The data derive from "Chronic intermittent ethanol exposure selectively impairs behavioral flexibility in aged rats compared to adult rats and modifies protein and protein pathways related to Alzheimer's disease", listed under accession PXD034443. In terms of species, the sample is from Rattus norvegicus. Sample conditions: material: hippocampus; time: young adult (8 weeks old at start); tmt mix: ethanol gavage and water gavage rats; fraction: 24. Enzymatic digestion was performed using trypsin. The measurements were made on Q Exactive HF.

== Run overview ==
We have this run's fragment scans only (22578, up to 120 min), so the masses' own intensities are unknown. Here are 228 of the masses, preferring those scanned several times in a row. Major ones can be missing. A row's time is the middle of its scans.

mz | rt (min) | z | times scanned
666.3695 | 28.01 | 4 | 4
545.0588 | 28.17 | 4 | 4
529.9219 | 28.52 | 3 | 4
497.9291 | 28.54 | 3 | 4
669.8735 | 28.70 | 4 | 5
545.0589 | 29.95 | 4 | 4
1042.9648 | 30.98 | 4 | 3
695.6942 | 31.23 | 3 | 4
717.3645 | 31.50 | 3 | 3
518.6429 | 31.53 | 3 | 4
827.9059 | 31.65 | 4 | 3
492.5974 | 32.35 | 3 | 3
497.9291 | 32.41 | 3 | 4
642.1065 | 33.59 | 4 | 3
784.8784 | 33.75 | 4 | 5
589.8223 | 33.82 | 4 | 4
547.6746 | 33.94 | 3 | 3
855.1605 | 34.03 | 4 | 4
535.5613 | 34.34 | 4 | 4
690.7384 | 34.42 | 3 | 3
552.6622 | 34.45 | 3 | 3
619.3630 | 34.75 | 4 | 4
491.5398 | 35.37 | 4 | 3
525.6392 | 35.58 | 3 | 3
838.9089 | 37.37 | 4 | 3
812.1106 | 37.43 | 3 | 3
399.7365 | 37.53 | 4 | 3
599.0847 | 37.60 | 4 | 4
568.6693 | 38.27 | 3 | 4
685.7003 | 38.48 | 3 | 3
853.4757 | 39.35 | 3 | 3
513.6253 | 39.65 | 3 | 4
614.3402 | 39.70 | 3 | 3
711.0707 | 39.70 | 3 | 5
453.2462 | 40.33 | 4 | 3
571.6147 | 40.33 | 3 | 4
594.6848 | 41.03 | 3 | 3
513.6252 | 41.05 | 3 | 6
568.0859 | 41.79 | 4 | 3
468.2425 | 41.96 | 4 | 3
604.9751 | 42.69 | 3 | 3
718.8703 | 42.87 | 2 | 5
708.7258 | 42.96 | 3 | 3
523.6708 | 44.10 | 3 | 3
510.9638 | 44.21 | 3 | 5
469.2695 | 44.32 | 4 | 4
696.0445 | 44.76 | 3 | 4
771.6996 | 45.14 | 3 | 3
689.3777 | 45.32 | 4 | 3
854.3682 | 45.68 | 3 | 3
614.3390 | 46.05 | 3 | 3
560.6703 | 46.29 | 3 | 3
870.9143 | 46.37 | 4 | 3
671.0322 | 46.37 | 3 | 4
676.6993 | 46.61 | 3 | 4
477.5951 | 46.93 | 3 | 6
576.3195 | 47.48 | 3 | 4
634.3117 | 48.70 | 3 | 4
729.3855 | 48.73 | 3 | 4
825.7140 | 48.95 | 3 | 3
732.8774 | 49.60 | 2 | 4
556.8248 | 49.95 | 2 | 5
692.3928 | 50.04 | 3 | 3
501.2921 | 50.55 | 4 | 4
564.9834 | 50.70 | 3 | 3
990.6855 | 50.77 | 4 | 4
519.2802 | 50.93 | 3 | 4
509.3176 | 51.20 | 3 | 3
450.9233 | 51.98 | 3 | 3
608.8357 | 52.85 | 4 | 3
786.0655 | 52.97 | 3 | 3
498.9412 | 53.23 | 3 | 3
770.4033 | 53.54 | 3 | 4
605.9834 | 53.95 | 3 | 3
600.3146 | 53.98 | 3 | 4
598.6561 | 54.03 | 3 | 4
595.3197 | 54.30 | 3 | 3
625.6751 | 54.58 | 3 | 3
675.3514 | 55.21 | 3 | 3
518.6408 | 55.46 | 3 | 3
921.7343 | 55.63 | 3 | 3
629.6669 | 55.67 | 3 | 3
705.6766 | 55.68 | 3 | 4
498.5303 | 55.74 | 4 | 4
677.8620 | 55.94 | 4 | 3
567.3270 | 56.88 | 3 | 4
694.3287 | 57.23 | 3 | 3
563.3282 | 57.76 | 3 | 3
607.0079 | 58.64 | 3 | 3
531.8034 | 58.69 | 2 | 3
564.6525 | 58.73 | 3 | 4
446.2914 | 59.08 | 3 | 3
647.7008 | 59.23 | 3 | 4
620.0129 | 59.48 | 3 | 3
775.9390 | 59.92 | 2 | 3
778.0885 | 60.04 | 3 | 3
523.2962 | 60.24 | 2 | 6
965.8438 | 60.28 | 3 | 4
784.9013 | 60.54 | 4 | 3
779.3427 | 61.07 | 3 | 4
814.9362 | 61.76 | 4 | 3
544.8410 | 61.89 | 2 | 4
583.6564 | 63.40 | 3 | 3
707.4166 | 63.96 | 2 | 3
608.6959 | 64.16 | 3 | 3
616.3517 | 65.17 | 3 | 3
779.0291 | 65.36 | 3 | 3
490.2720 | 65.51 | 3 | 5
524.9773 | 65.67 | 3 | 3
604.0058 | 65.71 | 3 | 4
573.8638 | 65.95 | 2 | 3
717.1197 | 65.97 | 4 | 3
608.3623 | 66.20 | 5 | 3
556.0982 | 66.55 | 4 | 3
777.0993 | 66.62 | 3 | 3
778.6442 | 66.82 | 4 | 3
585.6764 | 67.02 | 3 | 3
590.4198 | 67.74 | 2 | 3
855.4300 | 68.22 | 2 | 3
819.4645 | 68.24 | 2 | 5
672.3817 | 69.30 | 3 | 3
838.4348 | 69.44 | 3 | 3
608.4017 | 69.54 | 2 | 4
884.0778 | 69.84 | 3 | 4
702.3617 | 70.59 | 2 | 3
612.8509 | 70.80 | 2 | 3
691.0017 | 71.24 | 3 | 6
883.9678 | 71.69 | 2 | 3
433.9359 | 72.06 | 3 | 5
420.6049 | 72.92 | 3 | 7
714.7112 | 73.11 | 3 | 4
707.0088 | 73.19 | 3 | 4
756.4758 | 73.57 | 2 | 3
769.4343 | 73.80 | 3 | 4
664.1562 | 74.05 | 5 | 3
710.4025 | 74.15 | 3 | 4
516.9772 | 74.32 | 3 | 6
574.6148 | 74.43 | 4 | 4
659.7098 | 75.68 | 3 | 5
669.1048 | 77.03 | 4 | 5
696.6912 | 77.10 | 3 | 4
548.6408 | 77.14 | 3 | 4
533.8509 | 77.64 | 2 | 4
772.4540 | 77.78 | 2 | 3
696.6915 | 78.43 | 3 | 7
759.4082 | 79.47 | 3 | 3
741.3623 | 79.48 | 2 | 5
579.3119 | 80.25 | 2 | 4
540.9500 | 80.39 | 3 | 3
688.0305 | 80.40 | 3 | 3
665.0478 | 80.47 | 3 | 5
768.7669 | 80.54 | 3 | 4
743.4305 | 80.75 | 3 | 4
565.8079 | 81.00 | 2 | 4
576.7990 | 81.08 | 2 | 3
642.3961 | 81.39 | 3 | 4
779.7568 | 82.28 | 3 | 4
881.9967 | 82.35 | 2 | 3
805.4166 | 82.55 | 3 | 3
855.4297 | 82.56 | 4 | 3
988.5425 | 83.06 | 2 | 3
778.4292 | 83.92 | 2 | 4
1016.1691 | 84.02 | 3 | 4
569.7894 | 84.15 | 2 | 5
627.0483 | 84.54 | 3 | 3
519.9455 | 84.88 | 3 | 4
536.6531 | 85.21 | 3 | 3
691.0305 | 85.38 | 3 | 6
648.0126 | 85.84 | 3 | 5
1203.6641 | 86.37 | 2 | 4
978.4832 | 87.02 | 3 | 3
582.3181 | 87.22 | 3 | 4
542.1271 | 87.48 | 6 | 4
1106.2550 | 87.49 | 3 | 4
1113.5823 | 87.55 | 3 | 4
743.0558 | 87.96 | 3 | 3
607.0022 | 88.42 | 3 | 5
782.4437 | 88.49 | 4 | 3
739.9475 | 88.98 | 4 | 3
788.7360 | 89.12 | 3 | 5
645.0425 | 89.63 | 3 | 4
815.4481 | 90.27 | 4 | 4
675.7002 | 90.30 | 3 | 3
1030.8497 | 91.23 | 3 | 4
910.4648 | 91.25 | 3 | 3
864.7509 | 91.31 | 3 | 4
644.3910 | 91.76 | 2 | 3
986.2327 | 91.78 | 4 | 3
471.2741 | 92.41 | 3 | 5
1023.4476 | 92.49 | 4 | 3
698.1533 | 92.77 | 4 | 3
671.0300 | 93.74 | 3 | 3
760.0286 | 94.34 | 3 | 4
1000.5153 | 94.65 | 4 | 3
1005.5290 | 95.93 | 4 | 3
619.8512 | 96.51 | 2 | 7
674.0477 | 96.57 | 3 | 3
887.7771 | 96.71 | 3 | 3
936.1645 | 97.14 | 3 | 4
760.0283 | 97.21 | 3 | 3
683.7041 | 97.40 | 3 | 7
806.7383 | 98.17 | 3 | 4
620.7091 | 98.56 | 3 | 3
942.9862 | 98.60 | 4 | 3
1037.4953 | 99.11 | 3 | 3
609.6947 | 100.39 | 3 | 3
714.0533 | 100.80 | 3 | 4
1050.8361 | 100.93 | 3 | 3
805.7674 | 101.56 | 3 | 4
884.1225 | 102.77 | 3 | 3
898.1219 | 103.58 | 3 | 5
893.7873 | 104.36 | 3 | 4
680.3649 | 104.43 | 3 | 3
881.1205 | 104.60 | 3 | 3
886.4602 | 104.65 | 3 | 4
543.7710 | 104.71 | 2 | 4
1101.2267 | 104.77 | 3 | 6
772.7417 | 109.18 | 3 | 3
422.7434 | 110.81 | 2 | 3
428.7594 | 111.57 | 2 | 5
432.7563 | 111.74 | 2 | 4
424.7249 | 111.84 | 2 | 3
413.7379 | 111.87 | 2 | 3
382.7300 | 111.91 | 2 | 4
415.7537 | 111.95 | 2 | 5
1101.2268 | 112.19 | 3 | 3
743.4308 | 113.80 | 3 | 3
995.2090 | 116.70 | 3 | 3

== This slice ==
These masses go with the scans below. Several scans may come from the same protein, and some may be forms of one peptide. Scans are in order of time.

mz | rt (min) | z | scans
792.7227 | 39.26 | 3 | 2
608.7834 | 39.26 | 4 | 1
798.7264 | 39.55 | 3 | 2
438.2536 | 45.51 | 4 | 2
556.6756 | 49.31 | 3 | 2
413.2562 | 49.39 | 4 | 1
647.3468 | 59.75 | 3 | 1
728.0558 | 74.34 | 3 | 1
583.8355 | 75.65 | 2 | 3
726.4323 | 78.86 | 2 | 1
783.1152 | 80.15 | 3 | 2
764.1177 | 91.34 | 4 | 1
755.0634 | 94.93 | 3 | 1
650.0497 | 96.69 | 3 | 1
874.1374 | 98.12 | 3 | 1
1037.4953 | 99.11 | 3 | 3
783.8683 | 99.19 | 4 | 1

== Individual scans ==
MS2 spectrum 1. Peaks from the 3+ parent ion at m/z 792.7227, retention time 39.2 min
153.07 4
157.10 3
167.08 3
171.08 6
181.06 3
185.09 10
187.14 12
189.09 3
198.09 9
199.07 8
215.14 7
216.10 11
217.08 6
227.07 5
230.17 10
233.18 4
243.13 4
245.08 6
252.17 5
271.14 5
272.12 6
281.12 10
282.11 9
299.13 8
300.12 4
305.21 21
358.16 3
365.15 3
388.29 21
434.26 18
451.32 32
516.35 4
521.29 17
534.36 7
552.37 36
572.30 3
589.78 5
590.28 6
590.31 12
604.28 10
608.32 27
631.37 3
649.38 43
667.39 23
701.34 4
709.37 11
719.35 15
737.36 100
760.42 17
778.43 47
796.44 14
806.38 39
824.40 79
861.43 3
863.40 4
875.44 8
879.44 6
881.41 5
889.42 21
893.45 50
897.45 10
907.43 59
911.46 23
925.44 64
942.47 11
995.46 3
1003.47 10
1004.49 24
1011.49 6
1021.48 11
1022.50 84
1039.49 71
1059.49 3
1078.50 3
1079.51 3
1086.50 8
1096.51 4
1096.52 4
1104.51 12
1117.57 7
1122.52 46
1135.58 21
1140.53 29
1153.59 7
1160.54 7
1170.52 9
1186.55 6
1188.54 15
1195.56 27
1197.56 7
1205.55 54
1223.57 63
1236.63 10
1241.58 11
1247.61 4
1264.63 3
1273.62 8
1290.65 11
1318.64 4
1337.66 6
Fragment ions: nothing assigned
Possible identities: unassigned

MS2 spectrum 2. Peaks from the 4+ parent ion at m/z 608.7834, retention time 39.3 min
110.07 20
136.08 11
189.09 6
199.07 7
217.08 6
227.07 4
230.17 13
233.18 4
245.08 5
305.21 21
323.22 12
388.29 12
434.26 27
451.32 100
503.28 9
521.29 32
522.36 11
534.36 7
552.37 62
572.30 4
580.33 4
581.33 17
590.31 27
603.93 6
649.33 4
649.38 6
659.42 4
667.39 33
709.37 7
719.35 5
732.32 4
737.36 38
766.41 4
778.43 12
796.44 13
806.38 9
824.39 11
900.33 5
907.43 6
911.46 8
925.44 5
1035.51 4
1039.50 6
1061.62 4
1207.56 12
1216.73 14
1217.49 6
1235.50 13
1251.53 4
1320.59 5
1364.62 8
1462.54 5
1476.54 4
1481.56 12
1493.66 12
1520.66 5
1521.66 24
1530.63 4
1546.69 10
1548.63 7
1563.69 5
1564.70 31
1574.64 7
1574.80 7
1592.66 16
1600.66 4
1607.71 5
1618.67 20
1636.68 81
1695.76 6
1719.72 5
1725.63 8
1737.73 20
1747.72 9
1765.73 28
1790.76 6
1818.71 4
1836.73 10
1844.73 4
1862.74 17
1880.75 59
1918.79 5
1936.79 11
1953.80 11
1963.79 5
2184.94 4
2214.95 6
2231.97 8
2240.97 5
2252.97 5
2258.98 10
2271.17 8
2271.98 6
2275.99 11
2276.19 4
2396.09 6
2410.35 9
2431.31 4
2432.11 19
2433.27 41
Fragment ions: y1 +K[TMTpro] at 451.32, y2 +T at 552.37, y3 +D at 667.39, y4 +E at 796.44, y5 +D at 911.46, y12 at 1695.76, b1 +[TMTpro]-E at 434.26, b2 +S at 521.29, b4 +SE at 737.36, b5 +S at 824.39, b6 +T at 925.44, b11 at 1521.66, b12 +D at 1636.68, b13 +E at 1765.73, b14 +D at 1880.75, y2-H2O at 534.36, y3-H2O at 649.38, y4-H2O at 778.43, b2-H2O at 503.28, b3-H2O at 590.31, b4-H2O at 719.35, b5-H2O at 806.38, b6-H2O at 907.43, b12-H2O at 1618.67, b13-H2O at 1747.72, b14-H2O at 1862.74, b15-H2O at 1963.79, a3 at 580.33, a4 at 709.37, a11 at 1493.66, a13 at 1737.73, parent at 2432.11, ST internal at 189.09, SE-H2O internal at 199.07, SE internal at 217.08, DE-H2O internal at 227.07, DE internal at 245.08, whole tag at 305.21
Possible identities: {"[TMTpro]-ESSESTNTTIEDEDTK[TMTpro] with a calcium ion in place of two protons (+37.947 Da) (unlocalised)": "90%"}

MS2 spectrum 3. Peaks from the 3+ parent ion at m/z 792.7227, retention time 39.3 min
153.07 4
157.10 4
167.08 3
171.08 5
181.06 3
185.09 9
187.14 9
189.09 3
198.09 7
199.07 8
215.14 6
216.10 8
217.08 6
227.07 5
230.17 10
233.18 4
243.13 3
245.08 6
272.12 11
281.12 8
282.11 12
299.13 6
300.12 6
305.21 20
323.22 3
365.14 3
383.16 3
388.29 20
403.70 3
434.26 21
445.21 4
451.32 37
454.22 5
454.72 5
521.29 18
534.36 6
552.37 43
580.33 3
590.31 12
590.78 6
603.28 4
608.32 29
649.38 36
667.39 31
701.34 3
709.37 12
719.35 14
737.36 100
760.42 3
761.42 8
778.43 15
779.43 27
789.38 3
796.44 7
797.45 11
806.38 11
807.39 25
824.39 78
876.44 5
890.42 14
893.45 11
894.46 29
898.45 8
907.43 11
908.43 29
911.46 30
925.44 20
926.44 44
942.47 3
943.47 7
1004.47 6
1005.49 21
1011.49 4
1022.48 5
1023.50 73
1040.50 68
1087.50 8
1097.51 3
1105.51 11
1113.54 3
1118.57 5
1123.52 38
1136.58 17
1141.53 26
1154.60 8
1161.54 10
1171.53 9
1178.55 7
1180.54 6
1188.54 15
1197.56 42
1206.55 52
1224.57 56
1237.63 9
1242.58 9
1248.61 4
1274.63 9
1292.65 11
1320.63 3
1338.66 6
Fragment ions: nothing assigned
Possible identities: no reliable match

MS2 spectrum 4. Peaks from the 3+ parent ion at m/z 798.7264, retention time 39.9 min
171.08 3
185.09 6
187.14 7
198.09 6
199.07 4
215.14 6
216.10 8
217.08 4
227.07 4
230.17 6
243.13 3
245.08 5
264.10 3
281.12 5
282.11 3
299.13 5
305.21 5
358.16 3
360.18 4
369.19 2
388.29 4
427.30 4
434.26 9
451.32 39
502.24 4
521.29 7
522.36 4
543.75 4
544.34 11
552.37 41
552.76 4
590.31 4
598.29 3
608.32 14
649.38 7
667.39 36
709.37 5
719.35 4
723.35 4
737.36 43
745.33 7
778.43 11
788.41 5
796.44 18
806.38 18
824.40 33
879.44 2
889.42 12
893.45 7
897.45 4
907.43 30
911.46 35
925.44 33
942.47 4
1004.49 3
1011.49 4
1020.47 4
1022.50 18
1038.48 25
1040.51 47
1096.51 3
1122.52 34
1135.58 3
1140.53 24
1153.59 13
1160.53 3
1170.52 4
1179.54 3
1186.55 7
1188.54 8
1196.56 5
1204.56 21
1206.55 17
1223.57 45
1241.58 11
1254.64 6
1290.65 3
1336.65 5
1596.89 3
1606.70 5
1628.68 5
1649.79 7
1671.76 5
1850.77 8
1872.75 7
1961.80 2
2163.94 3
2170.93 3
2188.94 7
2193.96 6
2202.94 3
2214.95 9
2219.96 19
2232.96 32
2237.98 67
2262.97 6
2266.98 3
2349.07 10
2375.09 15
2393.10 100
Relative to scan 2, the neutral mass is about 37.95 Da lighter. The peaks in common include scan 2's b4, b5, b6, y1, y2, y3, y4 and y5.
Fragment ions: y1 +K[TMTpro] at 451.32, y2 +T at 552.37, y3 +D at 667.39, y4 +E at 796.44, y5 +D at 911.46, y6 +E at 1040.51, y7 +I at 1153.59, y8 +T at 1254.64, b1 +[TMTpro]-E at 434.26, b2 +S at 521.29, b3 +S at 608.32, b4 +E at 737.36, b5 +S at 824.40, b6 +T at 925.44, b8 +NT at 1140.53, b9 +T at 1241.58, y3-H2O at 649.38, y4-H2O at 778.43, y5-H2O at 893.45, y6-H2O at 1022.50, y7-H2O at 1135.58, b3-H2O at 590.31, b4-H2O at 719.35, b5-H2O at 806.38, b6-H2O at 907.43, b8-H2O at 1122.52, b9-H2O at 1223.57, b10-H2O at 1336.65, a4 at 709.37, a6 at 897.45, TI-CO internal at 187.14, TN-H2O internal at 198.09, SE-H2O internal at 199.07, TI internal at 215.14, TN internal at 216.10, SE internal at 217.08, ED-H2O internal at 227.07, IE internal at 243.13, ED internal at 245.08, IED internal at 358.16, whole tag at 305.21
Possible identities: {"[TMTpro]-ESSESTNTTIEDEDTK[TMTpro]": "99%"}

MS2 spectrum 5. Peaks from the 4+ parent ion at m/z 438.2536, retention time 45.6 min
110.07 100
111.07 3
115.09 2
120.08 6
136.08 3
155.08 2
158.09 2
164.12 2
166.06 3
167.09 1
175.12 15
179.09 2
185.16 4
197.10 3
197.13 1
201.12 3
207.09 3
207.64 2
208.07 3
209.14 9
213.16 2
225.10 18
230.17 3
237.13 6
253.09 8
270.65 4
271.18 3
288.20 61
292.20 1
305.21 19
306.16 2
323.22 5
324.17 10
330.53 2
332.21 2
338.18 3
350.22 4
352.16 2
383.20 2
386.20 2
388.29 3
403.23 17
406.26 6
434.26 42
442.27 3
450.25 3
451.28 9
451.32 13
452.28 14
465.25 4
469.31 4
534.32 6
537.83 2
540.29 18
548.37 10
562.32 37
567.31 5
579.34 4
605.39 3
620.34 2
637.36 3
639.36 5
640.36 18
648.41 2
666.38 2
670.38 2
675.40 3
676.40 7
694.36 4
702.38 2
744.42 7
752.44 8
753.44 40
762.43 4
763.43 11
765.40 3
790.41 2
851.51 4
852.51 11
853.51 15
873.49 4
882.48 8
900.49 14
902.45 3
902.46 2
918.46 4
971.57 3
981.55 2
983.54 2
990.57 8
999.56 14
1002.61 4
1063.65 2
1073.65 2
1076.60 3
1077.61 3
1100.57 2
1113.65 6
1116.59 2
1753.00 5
Fragment ions: y1 +R at 175.12, y2 +I at 288.20, y3 +D at 403.23, y4 +H at 540.29, y4++ at 270.65, y5 +V at 639.36, y6 +L at 752.44, y7 +V at 851.51, b1 +[TMTpro]-E at 434.26, b2 +Q at 562.32, b3 +L at 675.40, b4 +S at 762.43, b5++ +H at 450.25, y1-NH3 at 158.09, y2-NH3 at 271.18, y3-NH3 at 386.20, b4-H2O at 744.42, a1 at 406.26, a2 at 534.32, VL-CO internal at 185.16, SH-CO internal at 197.10, LS internal at 201.12, SH-H2O internal at 207.09, HV-CO internal at 209.14, VL internal at 213.16, SH internal at 225.10, HV internal at 237.13, HD internal at 253.09, SHV-H2O internal at 306.16, SHV internal at 324.17, LSH internal at 338.18, HVL internal at 350.22, VHD internal at 352.16, LVHD internal at 465.25, immonium H at 110.07, whole tag at 305.21
Possible identities: {"[TMTpro]-EQLSHVLVHDIR": "99%"}

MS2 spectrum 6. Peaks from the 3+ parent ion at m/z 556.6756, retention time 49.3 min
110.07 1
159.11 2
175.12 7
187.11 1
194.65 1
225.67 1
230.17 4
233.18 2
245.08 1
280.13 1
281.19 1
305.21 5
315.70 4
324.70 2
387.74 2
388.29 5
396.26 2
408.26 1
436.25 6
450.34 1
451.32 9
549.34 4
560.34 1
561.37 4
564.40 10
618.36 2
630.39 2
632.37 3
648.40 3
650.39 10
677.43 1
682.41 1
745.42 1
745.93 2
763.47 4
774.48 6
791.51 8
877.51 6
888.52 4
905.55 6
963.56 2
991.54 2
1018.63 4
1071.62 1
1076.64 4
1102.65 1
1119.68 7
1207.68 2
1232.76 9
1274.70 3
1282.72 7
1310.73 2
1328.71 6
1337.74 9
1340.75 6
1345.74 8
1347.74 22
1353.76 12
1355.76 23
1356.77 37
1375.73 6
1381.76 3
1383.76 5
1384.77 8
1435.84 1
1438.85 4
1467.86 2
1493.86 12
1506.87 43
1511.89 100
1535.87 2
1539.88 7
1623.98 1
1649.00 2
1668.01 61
Fragment ions: y1 +R at 175.12, y4 +PSK[TMTpro] at 791.51, y4++ at 396.26, y5 +N at 905.55, y6 +I at 1018.63, y7 +T at 1119.68, y7++ at 560.34, y8 +L at 1232.76, b1 +[TMTpro]-M at 436.25, b2 +L at 549.34, b3 +T at 650.39, b4 +I at 763.47, b5 +N at 877.51, y3-NH3 at 677.43, y4-NH3 at 774.48, y4-NH3++ at 387.74, y5-NH3 at 888.52, y7-NH3 at 1102.65, b3-H2O at 632.37, a1 at 408.26, parent at 1668.01, whole tag at 305.21
Possible identities: {"[TMTpro]-MLTINPSK[TMTpro]R": "99%"}

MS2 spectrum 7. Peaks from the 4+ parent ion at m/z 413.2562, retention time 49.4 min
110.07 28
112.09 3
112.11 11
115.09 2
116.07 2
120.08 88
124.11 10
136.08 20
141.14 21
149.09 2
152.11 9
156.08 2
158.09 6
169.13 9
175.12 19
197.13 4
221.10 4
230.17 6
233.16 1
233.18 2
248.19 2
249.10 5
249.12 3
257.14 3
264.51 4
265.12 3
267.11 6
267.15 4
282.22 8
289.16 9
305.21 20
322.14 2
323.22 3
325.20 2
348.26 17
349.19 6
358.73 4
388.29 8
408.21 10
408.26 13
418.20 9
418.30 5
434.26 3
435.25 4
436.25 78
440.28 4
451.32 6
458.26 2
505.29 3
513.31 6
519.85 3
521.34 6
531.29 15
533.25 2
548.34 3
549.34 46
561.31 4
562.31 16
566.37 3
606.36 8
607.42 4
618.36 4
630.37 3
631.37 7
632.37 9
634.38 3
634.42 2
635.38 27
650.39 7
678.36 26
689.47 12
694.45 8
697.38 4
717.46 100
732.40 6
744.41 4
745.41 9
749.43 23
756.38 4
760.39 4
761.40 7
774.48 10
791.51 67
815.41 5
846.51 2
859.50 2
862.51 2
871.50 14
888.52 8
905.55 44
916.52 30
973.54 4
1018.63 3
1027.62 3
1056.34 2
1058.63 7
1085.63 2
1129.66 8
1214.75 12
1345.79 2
Compared with scan 6, this peptide measures about 18.01 Da lighter. Recurring here: scan 6's b1, b2, y1, y4, y5 and y6. Shifted by that mass: that scan's b3 to 632.37, b5 to 859.50, y8 to 1214.75.
Fragment ions: y1 +R at 175.12, y2 +K[TMTpro] at 607.42, y3 +S at 694.45, y4 +P at 791.51, y4+++ at 264.51, y5 +N at 905.55, y6 +I at 1018.63, y8 +LT[Dehydrated] at 1214.75, b1 +[TMTpro]-M at 436.25, b2 +L at 549.34, b3 +T[Dehydrated] at 632.37, b5 +IN at 859.50, y1-NH3 at 158.09, y4-NH3 at 774.48, y5-NH3 at 888.52, a1 at 408.26, a2 at 521.34, immonium R-NH3 at 112.09, whole tag at 305.21
Possible identities: {"[TMTpro]-MLT[Dehydrated]INPSK[TMTpro]R": "85%"}

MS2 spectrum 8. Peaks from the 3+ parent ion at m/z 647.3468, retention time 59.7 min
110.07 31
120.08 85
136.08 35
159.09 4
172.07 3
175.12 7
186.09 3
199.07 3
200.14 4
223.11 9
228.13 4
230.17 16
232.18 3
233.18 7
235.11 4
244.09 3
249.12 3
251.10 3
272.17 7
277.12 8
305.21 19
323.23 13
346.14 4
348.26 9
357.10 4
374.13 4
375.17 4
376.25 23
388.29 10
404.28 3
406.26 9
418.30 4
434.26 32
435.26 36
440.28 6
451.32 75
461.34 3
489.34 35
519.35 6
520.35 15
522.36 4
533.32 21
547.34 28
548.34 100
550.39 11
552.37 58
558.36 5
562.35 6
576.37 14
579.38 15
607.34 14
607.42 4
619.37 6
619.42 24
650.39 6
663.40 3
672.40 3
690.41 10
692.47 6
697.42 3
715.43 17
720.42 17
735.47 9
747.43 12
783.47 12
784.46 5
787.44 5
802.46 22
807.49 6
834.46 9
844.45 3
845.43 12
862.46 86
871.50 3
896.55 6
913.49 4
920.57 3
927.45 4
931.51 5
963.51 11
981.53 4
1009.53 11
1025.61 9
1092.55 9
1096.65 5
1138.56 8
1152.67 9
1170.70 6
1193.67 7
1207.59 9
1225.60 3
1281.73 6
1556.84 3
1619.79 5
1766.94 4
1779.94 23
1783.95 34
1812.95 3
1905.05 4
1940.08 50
Fragment ions: y1 +K[TMTpro] at 451.32, y2 +T at 552.37, y3 +Y at 715.43, y4 +S at 802.46, y5 +E at 931.51, b1 +[TMTpro]-A at 376.25, b2 +I at 489.34, b3 +S at 576.37, b4 +N at 690.41, b5 +G at 747.43, b6 +D at 862.46, b7 +F at 1009.53, b8 +E at 1138.56, b9 +S at 1225.60, y3-H2O at 697.42, y4-H2O at 784.46, y5-H2O at 913.49, b3-H2O at 558.36, b4-H2O at 672.40, b6-H2O at 844.45, b6-NH3 at 845.43, b9-H2O at 1207.59, a1 at 348.26, a2 at 461.34, a6 at 834.46, a7 at 981.53, NG internal at 172.07, FE-CO internal at 249.12, FE internal at 277.12, SNGD internal at 374.13, immonium F at 120.08, immonium Y at 136.08, whole tag at 305.21
Possible identities: {"[TMTpro]-AISNGDFESYTK[TMTpro]": "99%"}

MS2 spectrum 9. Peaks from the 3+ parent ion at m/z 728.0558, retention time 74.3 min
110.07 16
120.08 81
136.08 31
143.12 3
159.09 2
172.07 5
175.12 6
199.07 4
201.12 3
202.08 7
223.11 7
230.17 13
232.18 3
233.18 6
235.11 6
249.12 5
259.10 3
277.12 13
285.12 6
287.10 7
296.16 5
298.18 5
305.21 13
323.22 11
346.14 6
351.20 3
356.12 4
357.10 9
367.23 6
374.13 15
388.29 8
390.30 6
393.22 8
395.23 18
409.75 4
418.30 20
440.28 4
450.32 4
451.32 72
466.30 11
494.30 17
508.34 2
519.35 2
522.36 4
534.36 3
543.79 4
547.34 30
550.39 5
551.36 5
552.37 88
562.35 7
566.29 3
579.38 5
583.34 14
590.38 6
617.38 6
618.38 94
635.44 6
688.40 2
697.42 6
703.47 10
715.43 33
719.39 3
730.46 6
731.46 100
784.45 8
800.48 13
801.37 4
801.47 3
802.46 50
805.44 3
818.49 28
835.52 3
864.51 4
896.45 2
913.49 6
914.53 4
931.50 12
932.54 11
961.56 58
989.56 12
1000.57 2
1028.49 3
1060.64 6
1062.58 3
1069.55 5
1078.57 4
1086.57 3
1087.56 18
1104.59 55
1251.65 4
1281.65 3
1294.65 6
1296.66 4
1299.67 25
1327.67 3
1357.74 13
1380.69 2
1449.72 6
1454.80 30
Compared with scan 8, the neutral mass is about 242.13 Da heavier. Recurring here: scan 8's y1, y2, y3, y4 and y5. Moved by the same mass: that scan's b1 to 618.38 (b3 here), b2 to 731.46 (b4 here), b3 to 818.49 (b5 here), b4 to 932.54 (b6 here), b5 to 989.56 (b7 here).
Fragment ions: y1 +K[TMTpro] at 451.32, y2 +T at 552.37, y3 +Y at 715.43, y4 +S at 802.46, y5 +E at 931.50, y6 +F at 1078.57, b1 +[TMTpro]-I at 418.30, b2 +E at 547.34, b3 +A at 618.38, b4 +I at 731.46, b5 +S at 818.49, b6 +N at 932.54, b7 +G at 989.56, b8 +D at 1104.59, b9 +F at 1251.65, b10 +E at 1380.69, y2-H2O at 534.36, y3-H2O at 697.42, y4-H2O at 784.45, y4-NH3++ at 393.22, y5-H2O at 913.49, b5-H2O at 800.48, b6-H2O at 914.53, b8-H2O at 1086.57, b8-NH3 at 1087.56, b11-H2O at 1449.72, a1 at 390.30, a2 at 519.35, a3 at 590.38, a4 at 703.47, a7 at 961.56, NG internal at 172.07, IS internal at 201.12, SN internal at 202.08, FE-CO internal at 249.12, SNG internal at 259.10, FE internal at 277.12, NGD internal at 287.10, SNGD internal at 374.13, immonium F at 120.08, immonium Y at 136.08, whole tag at 305.21
Possible identities: {"[TMTpro]-IEAISNGDFESYTK[TMTpro]": "99%"}

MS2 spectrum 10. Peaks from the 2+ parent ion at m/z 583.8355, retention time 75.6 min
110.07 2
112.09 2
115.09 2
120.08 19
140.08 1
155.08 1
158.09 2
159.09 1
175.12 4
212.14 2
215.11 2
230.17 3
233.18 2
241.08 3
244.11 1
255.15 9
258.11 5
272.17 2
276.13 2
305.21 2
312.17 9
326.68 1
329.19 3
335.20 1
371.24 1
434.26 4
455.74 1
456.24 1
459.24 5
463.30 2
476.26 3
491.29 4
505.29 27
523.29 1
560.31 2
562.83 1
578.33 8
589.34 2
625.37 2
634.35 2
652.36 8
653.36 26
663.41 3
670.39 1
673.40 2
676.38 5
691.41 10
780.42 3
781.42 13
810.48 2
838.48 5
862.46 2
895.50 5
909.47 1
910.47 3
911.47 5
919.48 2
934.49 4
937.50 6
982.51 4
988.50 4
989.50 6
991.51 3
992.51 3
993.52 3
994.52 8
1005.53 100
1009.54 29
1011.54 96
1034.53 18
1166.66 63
Fragment ions: y1 +R at 175.12, y2 +P at 272.17, y3 +G at 329.19, y4 +F at 476.26, y5 +L at 589.34, y6 +S at 676.38, b1 +[TMTpro]-W at 491.29, b2 +S at 578.33, b3 +L at 691.41, b4 +F at 838.48, b5 +G at 895.50, y1-NH3 at 158.09, y2-NH3 at 255.15, y3-NH3 at 312.17, y4-NH3 at 459.24, b2-H2O at 560.31, b3-H2O at 673.40, a1 at 463.30, a3 at 663.41, a4 at 810.48, parent at 1166.66, immonium R-NH3 at 112.09, immonium F at 120.08, immonium W at 159.09, whole tag at 305.21
Possible identities: {"[TMTpro]-WSLFGPR": "99%"}

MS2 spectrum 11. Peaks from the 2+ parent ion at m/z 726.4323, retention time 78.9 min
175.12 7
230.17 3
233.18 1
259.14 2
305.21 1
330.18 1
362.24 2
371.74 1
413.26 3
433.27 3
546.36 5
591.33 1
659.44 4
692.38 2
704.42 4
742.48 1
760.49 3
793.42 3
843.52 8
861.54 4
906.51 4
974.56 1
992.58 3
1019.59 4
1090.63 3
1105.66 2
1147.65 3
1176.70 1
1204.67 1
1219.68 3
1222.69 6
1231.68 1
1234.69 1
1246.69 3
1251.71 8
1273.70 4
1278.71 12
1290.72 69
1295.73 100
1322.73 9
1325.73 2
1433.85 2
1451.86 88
Fragment ions: y1 +R at 175.12, y5 at 591.33, y6 +T at 692.38, y7 +T at 793.42, y8 +L at 906.51, y9 +I at 1019.59, y10 +A at 1090.63, b1 +[TMTpro]-G at 362.24, b2 +A at 433.27, b3 +I at 546.36, b4 +L at 659.44, b5 +T at 760.49, b6 +T at 861.54, b7 +M at 992.58, b8 +L at 1105.66, b9 +A at 1176.70, y2-NH3 at 259.14, y3-NH3 at 330.18, b5-H2O at 742.48, b6-H2O at 843.52, b7-H2O at 974.56, parent at 1451.86, whole tag at 305.21
Possible identities: {"[TMTpro]-GAILTTMLATR": "99%"}

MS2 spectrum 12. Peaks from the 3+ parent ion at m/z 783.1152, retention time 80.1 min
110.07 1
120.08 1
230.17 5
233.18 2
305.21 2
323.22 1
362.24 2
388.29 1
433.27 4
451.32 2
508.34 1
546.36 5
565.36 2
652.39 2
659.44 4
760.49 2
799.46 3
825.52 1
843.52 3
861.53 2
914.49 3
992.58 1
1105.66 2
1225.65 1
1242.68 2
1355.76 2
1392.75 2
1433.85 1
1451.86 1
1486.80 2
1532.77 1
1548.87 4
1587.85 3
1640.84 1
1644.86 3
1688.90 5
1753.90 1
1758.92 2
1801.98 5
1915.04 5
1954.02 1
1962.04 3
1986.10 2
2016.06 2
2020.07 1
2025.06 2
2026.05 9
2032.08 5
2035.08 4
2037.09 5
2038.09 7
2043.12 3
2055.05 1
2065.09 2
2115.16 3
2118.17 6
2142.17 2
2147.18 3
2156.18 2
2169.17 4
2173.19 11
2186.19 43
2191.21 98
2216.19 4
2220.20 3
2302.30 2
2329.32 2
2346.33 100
Compared with scan 11, the neutral mass is about 895.47 Da heavier. The peaks in common include scan 11's b1, b2, b3, b4, b5, b6, b7 and b8. Shifted by that mass: scan 11's y5 to 1486.80 (y11 here), y6 to 1587.85 (y12 here), y7 to 1688.90 (y13 here), y8 to 1801.98 (y14 here), y10 to 1986.10 (y16 here).
Fragment ions: y1 +K[TMTpro] at 451.32, y2 +G at 508.34, y3 +G at 565.36, y4 +S at 652.39, y5 +F at 799.46, y6 +N[Deamidated] at 914.49, y9 +ATR at 1242.68, y10 +L at 1355.76, y11 +M at 1486.80, y12 +T at 1587.85, y13 +T at 1688.90, y14 +L at 1801.98, y16 +AI at 1986.10, b1 +[TMTpro]-G at 362.24, b2 +A at 433.27, b3 +I at 546.36, b4 +L at 659.44, b5 +T at 760.49, b6 +T at 861.53, b7 +M at 992.58, b8 +L at 1105.66, b11 +ATR at 1433.85, b12 +N[Deamidated] at 1548.87, y9-NH3 at 1225.65, b6-H2O at 843.52, immonium F at 120.08, whole tag at 305.21
Possible identities: {"[TMTpro]-GAILTTMLATRN[Deamidated]FSGGK[TMTpro]": "99%"}

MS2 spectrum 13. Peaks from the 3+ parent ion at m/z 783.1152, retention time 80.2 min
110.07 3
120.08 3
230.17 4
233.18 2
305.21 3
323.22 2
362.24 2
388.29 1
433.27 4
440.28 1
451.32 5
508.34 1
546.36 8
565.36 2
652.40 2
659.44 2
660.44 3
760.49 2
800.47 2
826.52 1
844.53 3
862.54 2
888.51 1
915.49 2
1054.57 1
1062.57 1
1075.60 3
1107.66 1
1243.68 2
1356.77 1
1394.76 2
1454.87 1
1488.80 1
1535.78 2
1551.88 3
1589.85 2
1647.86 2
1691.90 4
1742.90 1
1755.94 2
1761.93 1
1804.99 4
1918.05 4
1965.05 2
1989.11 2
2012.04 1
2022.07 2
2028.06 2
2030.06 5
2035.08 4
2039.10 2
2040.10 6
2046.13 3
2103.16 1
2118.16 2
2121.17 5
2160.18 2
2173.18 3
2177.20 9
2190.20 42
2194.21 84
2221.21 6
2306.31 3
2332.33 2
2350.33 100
Same precursor as scan 12 and at about the same time. The peaks in common include scan 12's b2, b3, b4, b5, y1, y2, y3 and y4.
Fragment ions: y1 +K[TMTpro] at 451.32, y2 +G at 508.34, y3 +G at 565.36, y4 +S at 652.40, b1 +[TMTpro]-G at 362.24, b2 +A at 433.27, b3 +I at 546.36, b4 +L at 659.44, b5 +T at 760.49, immonium F at 120.08, whole tag at 305.21
Possible identities: {"[TMTpro]-GAILTTMLATRN[Deamidated]FSGGK[TMTpro]": "90%"}

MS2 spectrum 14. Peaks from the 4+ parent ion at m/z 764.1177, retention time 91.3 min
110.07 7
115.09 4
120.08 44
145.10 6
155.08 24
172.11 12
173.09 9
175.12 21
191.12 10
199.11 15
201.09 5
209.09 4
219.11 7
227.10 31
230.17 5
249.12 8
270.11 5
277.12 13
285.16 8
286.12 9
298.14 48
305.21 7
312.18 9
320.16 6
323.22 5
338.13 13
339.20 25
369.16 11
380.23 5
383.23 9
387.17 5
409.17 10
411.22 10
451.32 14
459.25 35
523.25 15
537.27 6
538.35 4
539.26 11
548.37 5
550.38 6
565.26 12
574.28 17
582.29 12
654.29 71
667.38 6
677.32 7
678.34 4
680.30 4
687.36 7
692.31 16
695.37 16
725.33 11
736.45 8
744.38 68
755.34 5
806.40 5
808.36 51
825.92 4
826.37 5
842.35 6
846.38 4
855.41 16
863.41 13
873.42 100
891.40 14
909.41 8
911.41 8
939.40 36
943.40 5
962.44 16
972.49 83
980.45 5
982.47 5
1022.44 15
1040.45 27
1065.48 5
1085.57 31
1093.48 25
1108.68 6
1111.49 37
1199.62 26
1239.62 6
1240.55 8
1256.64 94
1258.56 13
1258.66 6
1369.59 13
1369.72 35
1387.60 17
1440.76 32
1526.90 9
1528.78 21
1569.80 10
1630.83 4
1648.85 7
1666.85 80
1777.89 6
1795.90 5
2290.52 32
Fragment ions: y1 +R at 175.12, y2 +H at 312.18, y3 +F at 459.25, y4 +D at 574.28, y5 +L at 687.36, y6 +G at 744.38, y7 +E at 873.42, y8 +V at 972.49, y9 +L at 1085.57, y10 +N at 1199.62, y11 +G at 1256.64, y12 +L at 1369.72, y13 +A at 1440.76, y14 +E at 1569.80, y15 +P at 1666.85, y16 +E at 1795.90, b2 +[TMTpro]-MC at 539.26, b3 +D at 654.29, b5 +PG at 808.36, b6 +M at 939.40, b7 +T at 1040.45, b8 +A at 1111.49, b9 +F at 1258.56, b10 +E at 1387.60, y7-H2O at 855.41, y11-NH3 at 1239.62, y15-H2O at 1648.85, y16-H2O at 1777.89, b7-H2O at 1022.44, b8-H2O at 1093.48, b9-H2O at 1240.55, b10-H2O at 1369.59, a6 at 911.41, TA-CO internal at 145.10, PG internal at 155.08, TA internal at 173.09, AF-CO internal at 191.12, EP-CO internal at 199.11, EA internal at 201.09, EP-H2O internal at 209.09, AF internal at 219.11, EP internal at 227.10, FE-CO internal at 249.12, DPG internal at 270.11, FE internal at 277.12, LGN internal at 285.16, PGM internal at 286.12, PEA internal at 298.14, TAF internal at 320.16, PGMT internal at 387.17, PEAL internal at 411.22, PEALGN internal at 582.29, immonium H at 110.07, immonium F at 120.08, whole tag at 305.21
Possible identities: {"[TMTpro]-MCDPGMTAFEPEALGNLVEGLDFHR": "99%"}

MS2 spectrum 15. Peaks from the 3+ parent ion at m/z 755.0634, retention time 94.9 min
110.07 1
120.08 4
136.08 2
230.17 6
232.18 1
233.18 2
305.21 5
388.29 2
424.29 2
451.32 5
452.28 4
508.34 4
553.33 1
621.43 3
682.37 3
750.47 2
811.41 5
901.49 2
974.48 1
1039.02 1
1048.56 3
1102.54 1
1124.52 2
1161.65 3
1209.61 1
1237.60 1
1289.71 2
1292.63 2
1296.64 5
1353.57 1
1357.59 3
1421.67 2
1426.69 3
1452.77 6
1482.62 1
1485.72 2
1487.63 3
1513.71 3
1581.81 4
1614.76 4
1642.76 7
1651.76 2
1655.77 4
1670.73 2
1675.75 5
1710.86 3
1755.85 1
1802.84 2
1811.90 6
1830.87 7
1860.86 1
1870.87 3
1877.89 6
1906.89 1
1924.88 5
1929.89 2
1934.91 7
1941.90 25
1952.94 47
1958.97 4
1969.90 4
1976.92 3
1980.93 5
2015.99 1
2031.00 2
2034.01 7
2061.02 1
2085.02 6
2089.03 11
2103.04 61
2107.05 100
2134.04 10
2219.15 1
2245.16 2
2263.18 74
Fragment ions: y1 +K[TMTpro] at 451.32, y2 +G at 508.34, y3 +L at 621.43, y4 +E at 750.47, y5 +E[Cation:Na] at 901.49, y6 +F at 1048.56, y7 +L at 1161.65, y8 +Q at 1289.71, y9 +Y at 1452.77, y10 +E at 1581.81, y11 +E at 1710.86, y12 +T at 1811.90, b1 +[TMTpro]-F at 452.28, b2 +T at 553.33, b3 +E at 682.37, b4 +E at 811.41, b5 +Y at 974.48, b6 +Q at 1102.54, b9 +LFE[Cation:Na] at 1513.71, b10 +E at 1642.76, b11 +L at 1755.85, a1 at 424.29, a9 at 1485.72, a10 at 1614.76, parent at 2263.18, immonium F at 120.08, immonium Y at 136.08, whole tag at 305.21
Possible identities: {"[TMTpro]-FTEEYQLFEELGK[TMTpro] + a sodium ion in place of a proton (+21.982 Da) (site open)": "40%"}

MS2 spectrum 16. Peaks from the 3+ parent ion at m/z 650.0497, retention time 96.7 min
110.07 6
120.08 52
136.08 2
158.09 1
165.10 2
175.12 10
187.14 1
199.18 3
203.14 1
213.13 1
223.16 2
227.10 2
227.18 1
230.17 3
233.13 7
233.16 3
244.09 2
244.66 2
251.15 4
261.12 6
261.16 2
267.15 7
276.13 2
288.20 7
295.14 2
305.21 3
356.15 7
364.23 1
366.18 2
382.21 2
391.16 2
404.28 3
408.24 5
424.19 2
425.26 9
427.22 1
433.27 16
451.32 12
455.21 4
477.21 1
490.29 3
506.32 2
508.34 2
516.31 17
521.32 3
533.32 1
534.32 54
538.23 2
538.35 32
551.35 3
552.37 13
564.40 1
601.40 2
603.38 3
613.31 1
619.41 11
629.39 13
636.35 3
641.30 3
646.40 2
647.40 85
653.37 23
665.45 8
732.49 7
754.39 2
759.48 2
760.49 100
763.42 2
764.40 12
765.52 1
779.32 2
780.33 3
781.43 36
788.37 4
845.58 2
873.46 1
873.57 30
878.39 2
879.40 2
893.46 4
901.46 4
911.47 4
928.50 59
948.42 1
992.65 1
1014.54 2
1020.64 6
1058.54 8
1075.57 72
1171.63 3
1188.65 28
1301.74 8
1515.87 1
Fragment ions: y1 +R at 175.12, y2 +I at 288.20, y3 +H at 425.26, y3++ at 213.13, y4 +L at 538.35, y5 +D at 653.37, y6 +Q at 781.43, y7 +F at 928.50, y8 +F at 1075.57, y9 +I at 1188.65, y10 +L at 1301.74, y12 +TL at 1515.87, b1 +[TMTpro]-Q at 433.27, b2 +T at 534.32, b3 +L at 647.40, b4 +L at 760.49, b5 +I at 873.57, b6 +F at 1020.64, y1-NH3 at 158.09, y3-NH3 at 408.24, y4-NH3 at 521.32, y4-NH3++ at 261.16, y5-NH3 at 636.35, y6-H2O at 763.42, y6-NH3 at 764.40, y6-H2O++ at 382.21, y7-NH3 at 911.47, y8-NH3 at 1058.54, y9-NH3 at 1171.63, b2-H2O at 516.31, b3-H2O at 629.39, a2 at 506.32, a3 at 619.41, a4 at 732.49, a5 at 845.58, a6 at 992.65, LL-CO internal at 199.18, LH-CO internal at 223.16, LL internal at 227.18, QD internal at 244.09, LH internal at 251.15, FF-CO internal at 267.15, FQ internal at 276.13, FF internal at 295.14, DLH internal at 366.18, FQD internal at 391.16, FFQD internal at 538.23, immonium H at 110.07, immonium F at 120.08, whole tag at 305.21
Possible identities: {"[TMTpro]-QTLLIFFQDLHIR": "99%"}

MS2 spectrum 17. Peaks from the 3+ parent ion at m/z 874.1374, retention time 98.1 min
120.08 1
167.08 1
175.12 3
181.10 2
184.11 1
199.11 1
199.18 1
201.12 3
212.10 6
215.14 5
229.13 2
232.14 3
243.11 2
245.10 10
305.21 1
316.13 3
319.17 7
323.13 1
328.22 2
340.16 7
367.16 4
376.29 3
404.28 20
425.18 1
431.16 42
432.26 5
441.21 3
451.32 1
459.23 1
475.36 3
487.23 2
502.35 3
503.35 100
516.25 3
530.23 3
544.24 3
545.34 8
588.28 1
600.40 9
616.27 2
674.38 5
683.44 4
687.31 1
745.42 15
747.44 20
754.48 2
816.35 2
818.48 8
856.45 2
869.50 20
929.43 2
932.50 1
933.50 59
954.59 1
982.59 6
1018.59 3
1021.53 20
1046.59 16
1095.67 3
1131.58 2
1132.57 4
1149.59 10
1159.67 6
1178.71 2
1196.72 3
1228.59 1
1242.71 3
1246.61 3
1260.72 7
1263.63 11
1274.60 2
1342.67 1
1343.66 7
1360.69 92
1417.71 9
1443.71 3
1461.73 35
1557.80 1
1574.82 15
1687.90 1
Fragment ions: y1 +R at 175.12, y2 +G at 232.14, y3 +S at 319.17, y4 +L at 432.26, y5 +L at 545.34, y6 +E at 674.38, y7 +A at 745.42, y9 +FE at 1021.53, y10 +Q at 1149.59, y11 +N at 1263.63, y12 +P at 1360.69, y13 +T at 1461.73, y14 +I at 1574.82, y15 +I at 1687.90, b1 +[TMTpro]-V at 404.28, b2 +V at 503.35, b3 +P at 600.40, b4 +M[Oxidation] at 747.44, b5 +A at 818.48, b6 +D at 933.50, b7 +I at 1046.59, b8 +I at 1159.67, b9 +T at 1260.72, y8-H2O at 856.45, y10-H2O at 1131.58, y10-NH3 at 1132.57, y11-NH3 at 1246.61, y12-H2O at 1342.67, y12-NH3 at 1343.66, y13-H2O at 1443.71, y14-NH3 at 1557.80, b4-CH4SO at 683.44, b5-CH4SO at 754.48, b6-CH4SO at 869.50, b7-CH4SO at 982.59, b8-CH4SO at 1095.67, b9-CH4SO at 1196.72, b9-H2O at 1242.71, a1 at 376.29, a2 at 475.36, a7 at 1018.59, TP-H2O internal at 181.10, PN-CO internal at 184.11, TP internal at 199.11, LS internal at 201.12, PN internal at 212.10, IT internal at 215.14, NQ internal at 243.11, PM[Oxidation] internal at 245.10, PM[Oxidation]A internal at 316.13, IIT internal at 328.22, PNQ internal at 340.16, PM[Oxidation]AD internal at 431.16, TPNQ internal at 441.21, PNQF internal at 487.23, PM[Oxidation]ADI internal at 544.24, PNQFE internal at 616.27, PNQFEA internal at 687.31, immonium F at 120.08, whole tag at 305.21
Possible identities: {"[TMTpro]-VVPM[Oxidation]ADIITPNQFEAELLSGR": "99%"}

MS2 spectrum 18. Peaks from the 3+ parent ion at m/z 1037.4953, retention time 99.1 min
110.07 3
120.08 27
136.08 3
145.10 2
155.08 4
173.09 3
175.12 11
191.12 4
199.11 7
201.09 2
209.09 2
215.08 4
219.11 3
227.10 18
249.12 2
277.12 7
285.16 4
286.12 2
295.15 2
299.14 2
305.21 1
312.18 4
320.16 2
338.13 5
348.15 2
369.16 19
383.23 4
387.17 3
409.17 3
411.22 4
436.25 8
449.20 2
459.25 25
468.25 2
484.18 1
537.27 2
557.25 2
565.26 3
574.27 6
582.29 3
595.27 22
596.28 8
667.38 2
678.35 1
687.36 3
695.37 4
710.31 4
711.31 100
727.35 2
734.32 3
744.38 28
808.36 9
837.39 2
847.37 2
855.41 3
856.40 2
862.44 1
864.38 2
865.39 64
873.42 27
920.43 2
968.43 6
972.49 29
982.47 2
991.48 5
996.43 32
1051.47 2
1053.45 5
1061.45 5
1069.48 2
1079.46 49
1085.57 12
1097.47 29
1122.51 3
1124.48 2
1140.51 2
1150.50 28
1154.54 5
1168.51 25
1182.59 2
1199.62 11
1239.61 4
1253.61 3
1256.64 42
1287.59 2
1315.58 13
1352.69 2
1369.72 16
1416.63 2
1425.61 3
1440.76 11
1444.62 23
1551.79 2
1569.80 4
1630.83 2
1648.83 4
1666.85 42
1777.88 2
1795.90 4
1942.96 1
Relative to scan 14, the neutral mass is about 57.02 Da heavier. The peaks in common include that scan's y9, y10, y11, y12, y13, y14, y15 and y16. Moved by the same mass: scan 14's b2 to 596.28, b3 to 711.31, b5 to 865.39, b6 to 996.43, b7 to 1097.47.
Fragment ions: y1 +R at 175.12, y2 +H at 312.18, y3 +F at 459.25, y4 +D at 574.27, y5 +L at 687.36, y6 +G at 744.38, y7 +E at 873.42, y8 +V at 972.49, y9 +L at 1085.57, y10 +N at 1199.62, y11 +G at 1256.64, y12 +L at 1369.72, y13 +A at 1440.76, y14 +E at 1569.80, y15 +P at 1666.85, y16 +E at 1795.90, y17 +F at 1942.96, b1 +[TMTpro]-M at 436.25, b2 +C[Carbamidomethyl] at 596.28, b3 +D at 711.31, b4 +P at 808.36, b5 +G at 865.39, b6 +M at 996.43, b7 +T at 1097.47, b8 +A at 1168.51, b9 +F at 1315.58, b10 +E at 1444.62, y2-NH3 at 295.15, y4-NH3 at 557.25, y6-NH3 at 727.35, y7-H2O at 855.41, y7-NH3 at 856.40, y10-NH3 at 1182.59, y11-NH3 at 1239.61, y12-NH3 at 1352.69, y14-H2O at 1551.79, y15-H2O at 1648.83, y16-H2O at 1777.88, b5-H2O at 847.37, b7-H2O at 1079.46, b8-H2O at 1150.50, a5 at 837.39, a6 at 968.43, a7 at 1069.48, a8 at 1140.51, a9 at 1287.59, a10 at 1416.63, TA-CO internal at 145.10, PG internal at 155.08, TA internal at 173.09, AF-CO internal at 191.12, EP-CO internal at 199.11, EA internal at 201.09, EP-H2O internal at 209.09, AF internal at 219.11, EP internal at 227.10, FE-CO internal at 249.12, FE internal at 277.12, LGN internal at 285.16, PGM internal at 286.12, TAF internal at 320.16, AFE internal at 348.15, PGMT internal at 387.17, PEAL internal at 411.22, TAFE internal at 449.20, PEALG internal at 468.25, PEALGN internal at 582.29, immonium H at 110.07, immonium F at 120.08, whole tag at 305.21
Possible identities: {"[TMTpro]-MC[Carbamidomethyl]DPGMTAFEPEALGNLVEGLDFHR": "99%"}

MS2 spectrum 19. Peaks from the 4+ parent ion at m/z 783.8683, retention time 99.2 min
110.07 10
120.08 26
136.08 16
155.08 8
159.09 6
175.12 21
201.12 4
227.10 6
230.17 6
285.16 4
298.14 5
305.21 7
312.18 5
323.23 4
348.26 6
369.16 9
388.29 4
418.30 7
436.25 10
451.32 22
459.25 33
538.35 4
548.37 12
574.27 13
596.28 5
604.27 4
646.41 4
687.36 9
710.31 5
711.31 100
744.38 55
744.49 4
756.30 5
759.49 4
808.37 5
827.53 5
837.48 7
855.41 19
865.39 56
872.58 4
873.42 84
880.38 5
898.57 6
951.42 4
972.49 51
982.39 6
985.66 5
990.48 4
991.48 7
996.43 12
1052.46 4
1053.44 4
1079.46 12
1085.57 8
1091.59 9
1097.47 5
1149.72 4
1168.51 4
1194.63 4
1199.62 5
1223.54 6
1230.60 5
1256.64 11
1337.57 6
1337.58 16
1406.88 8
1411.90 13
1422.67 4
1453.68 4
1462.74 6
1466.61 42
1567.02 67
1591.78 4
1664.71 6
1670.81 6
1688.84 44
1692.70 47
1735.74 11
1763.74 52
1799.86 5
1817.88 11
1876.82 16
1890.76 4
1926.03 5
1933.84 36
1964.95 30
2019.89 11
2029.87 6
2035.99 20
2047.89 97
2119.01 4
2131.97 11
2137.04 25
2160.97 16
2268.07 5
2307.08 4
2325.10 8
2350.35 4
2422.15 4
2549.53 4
Relative to scan 18, this peptide measures about 21.98 Da heavier. Recurring here: scan 18's y4, y5, y6, y7, y8, y9, y10 and y11. Shifted by that mass: scan 18's y14 to 1591.78, y15 to 1688.84, y16 to 1817.88, y17 to 1964.95.
Fragment ions: y1 +R at 175.12, y2 +H at 312.18, y3 +F at 459.25, y4 +D at 574.27, y5 +L at 687.36, y6 +G at 744.38, y7 +E at 873.42, y8 +V at 972.49, y9 +L at 1085.57, y10 +N at 1199.62, y11 +G at 1256.64, y14 +E[Cation:Na]AL at 1591.78, y15 +P at 1688.84, y16 +E at 1817.88, y17 +F at 1964.95, y18 +A at 2035.99, y19 +T at 2137.04, y20 +M at 2268.07, y21 +G at 2325.10, y22 +P at 2422.15, b1 +[TMTpro]-M at 436.25, b2 +C[Carbamidomethyl] at 596.28, b3 +D at 711.31, b4 +P at 808.37, b5 +G at 865.39, b6 +M at 996.43, b7 +T at 1097.47, b8 +A at 1168.51, b12 at 1692.70, b13 +A at 1763.74, b14 +L at 1876.82, b15 +G at 1933.84, b16 +N at 2047.89, b17 +L at 2160.97, y7-H2O at 855.41, y15-H2O at 1670.81, y16-H2O at 1799.86, y19-H2O at 2119.01, y21-H2O at 2307.08, b7-H2O at 1079.46, b16-H2O at 2029.87, a12 at 1664.71, a13 at 1735.74, a16 at 2019.89, PG internal at 155.08, EP internal at 227.10, LGN internal at 285.16, PE[Cation:Na]ALGN internal at 604.27, immonium H at 110.07, immonium F at 120.08, whole tag at 305.21
Possible identities: {"[TMTpro]-MC[Carbamidomethyl]DPGMTAFEPEALGNLVEGLDFHR and a sodium ion in place of a proton (+21.982 Da), position not fixed by the fragments": "90%"}

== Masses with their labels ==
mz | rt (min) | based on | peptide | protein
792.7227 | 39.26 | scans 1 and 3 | unlabelled | -
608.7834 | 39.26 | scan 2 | [TMTpro]-ESSESTNTTIEDEDTK[TMTpro] and a calcium ion in place of two protons (+37.947 Da), position not fixed by the fragments | Camk2a
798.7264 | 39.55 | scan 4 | [TMTpro]-ESSESTNTTIEDEDTK[TMTpro] | Camk2a
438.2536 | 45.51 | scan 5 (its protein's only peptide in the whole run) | [TMTpro]-EQLSHVLVHDIR | Ank3 (rests on one peptide)
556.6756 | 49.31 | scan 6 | [TMTpro]-MLTINPSK[TMTpro]R | Camk2a
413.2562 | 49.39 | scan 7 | [TMTpro]-MLT[Dehydrated]INPSK[TMTpro]R | Camk2a
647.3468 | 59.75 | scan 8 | [TMTpro]-AISNGDFESYTK[TMTpro] | Camk2a
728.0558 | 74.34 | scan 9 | [TMTpro]-IEAISNGDFESYTK[TMTpro] | Camk2a
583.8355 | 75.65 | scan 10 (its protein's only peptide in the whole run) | [TMTpro]-WSLFGPR | P33monox (rests on one peptide)
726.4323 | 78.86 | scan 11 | [TMTpro]-GAILTTMLATR | Camk2a (or a close relative)
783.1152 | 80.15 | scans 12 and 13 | [TMTpro]-GAILTTMLATRN[Deamidated]FSGGK[TMTpro] | Camk2a
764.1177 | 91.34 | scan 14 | [TMTpro]-MCDPGMTAFEPEALGNLVEGLDFHR | Camk2a
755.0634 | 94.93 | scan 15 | [TMTpro]-FTEEYQLFEELGK[TMTpro] plus a sodium ion in place of a proton (+21.982 Da), site not determined (only a guess) | Camk2a, if the peptide is right
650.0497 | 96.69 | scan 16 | [TMTpro]-QTLLIFFQDLHIR | Oscp1
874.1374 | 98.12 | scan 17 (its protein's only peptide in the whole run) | [TMTpro]-VVPM[Oxidation]ADIITPNQFEAELLSGR | Pdxk (rests on one peptide)
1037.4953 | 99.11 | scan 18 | [TMTpro]-MC[Carbamidomethyl]DPGMTAFEPEALGNLVEGLDFHR | Camk2a
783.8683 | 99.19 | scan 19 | [TMTpro]-MC[Carbamidomethyl]DPGMTAFEPEALGNLVEGLDFHR, carrying a sodium ion in place of a proton (+21.982 Da) at an undetermined site | Camk2a

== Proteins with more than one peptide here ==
- Scans 2, 4, 6, 7, 8, 9, 11, 12, 13, 14, 18 and 19: 7 peptides of Calcium/calmodulin-dependent protein kinase type II subunit alpha (Camk2a, P11275). These scans cover residues 251-259, 301-317, 329-344 and 358-396 of its 478 residues. 1 of the peptides could also come from a close relative. Scan 15 may belong here too.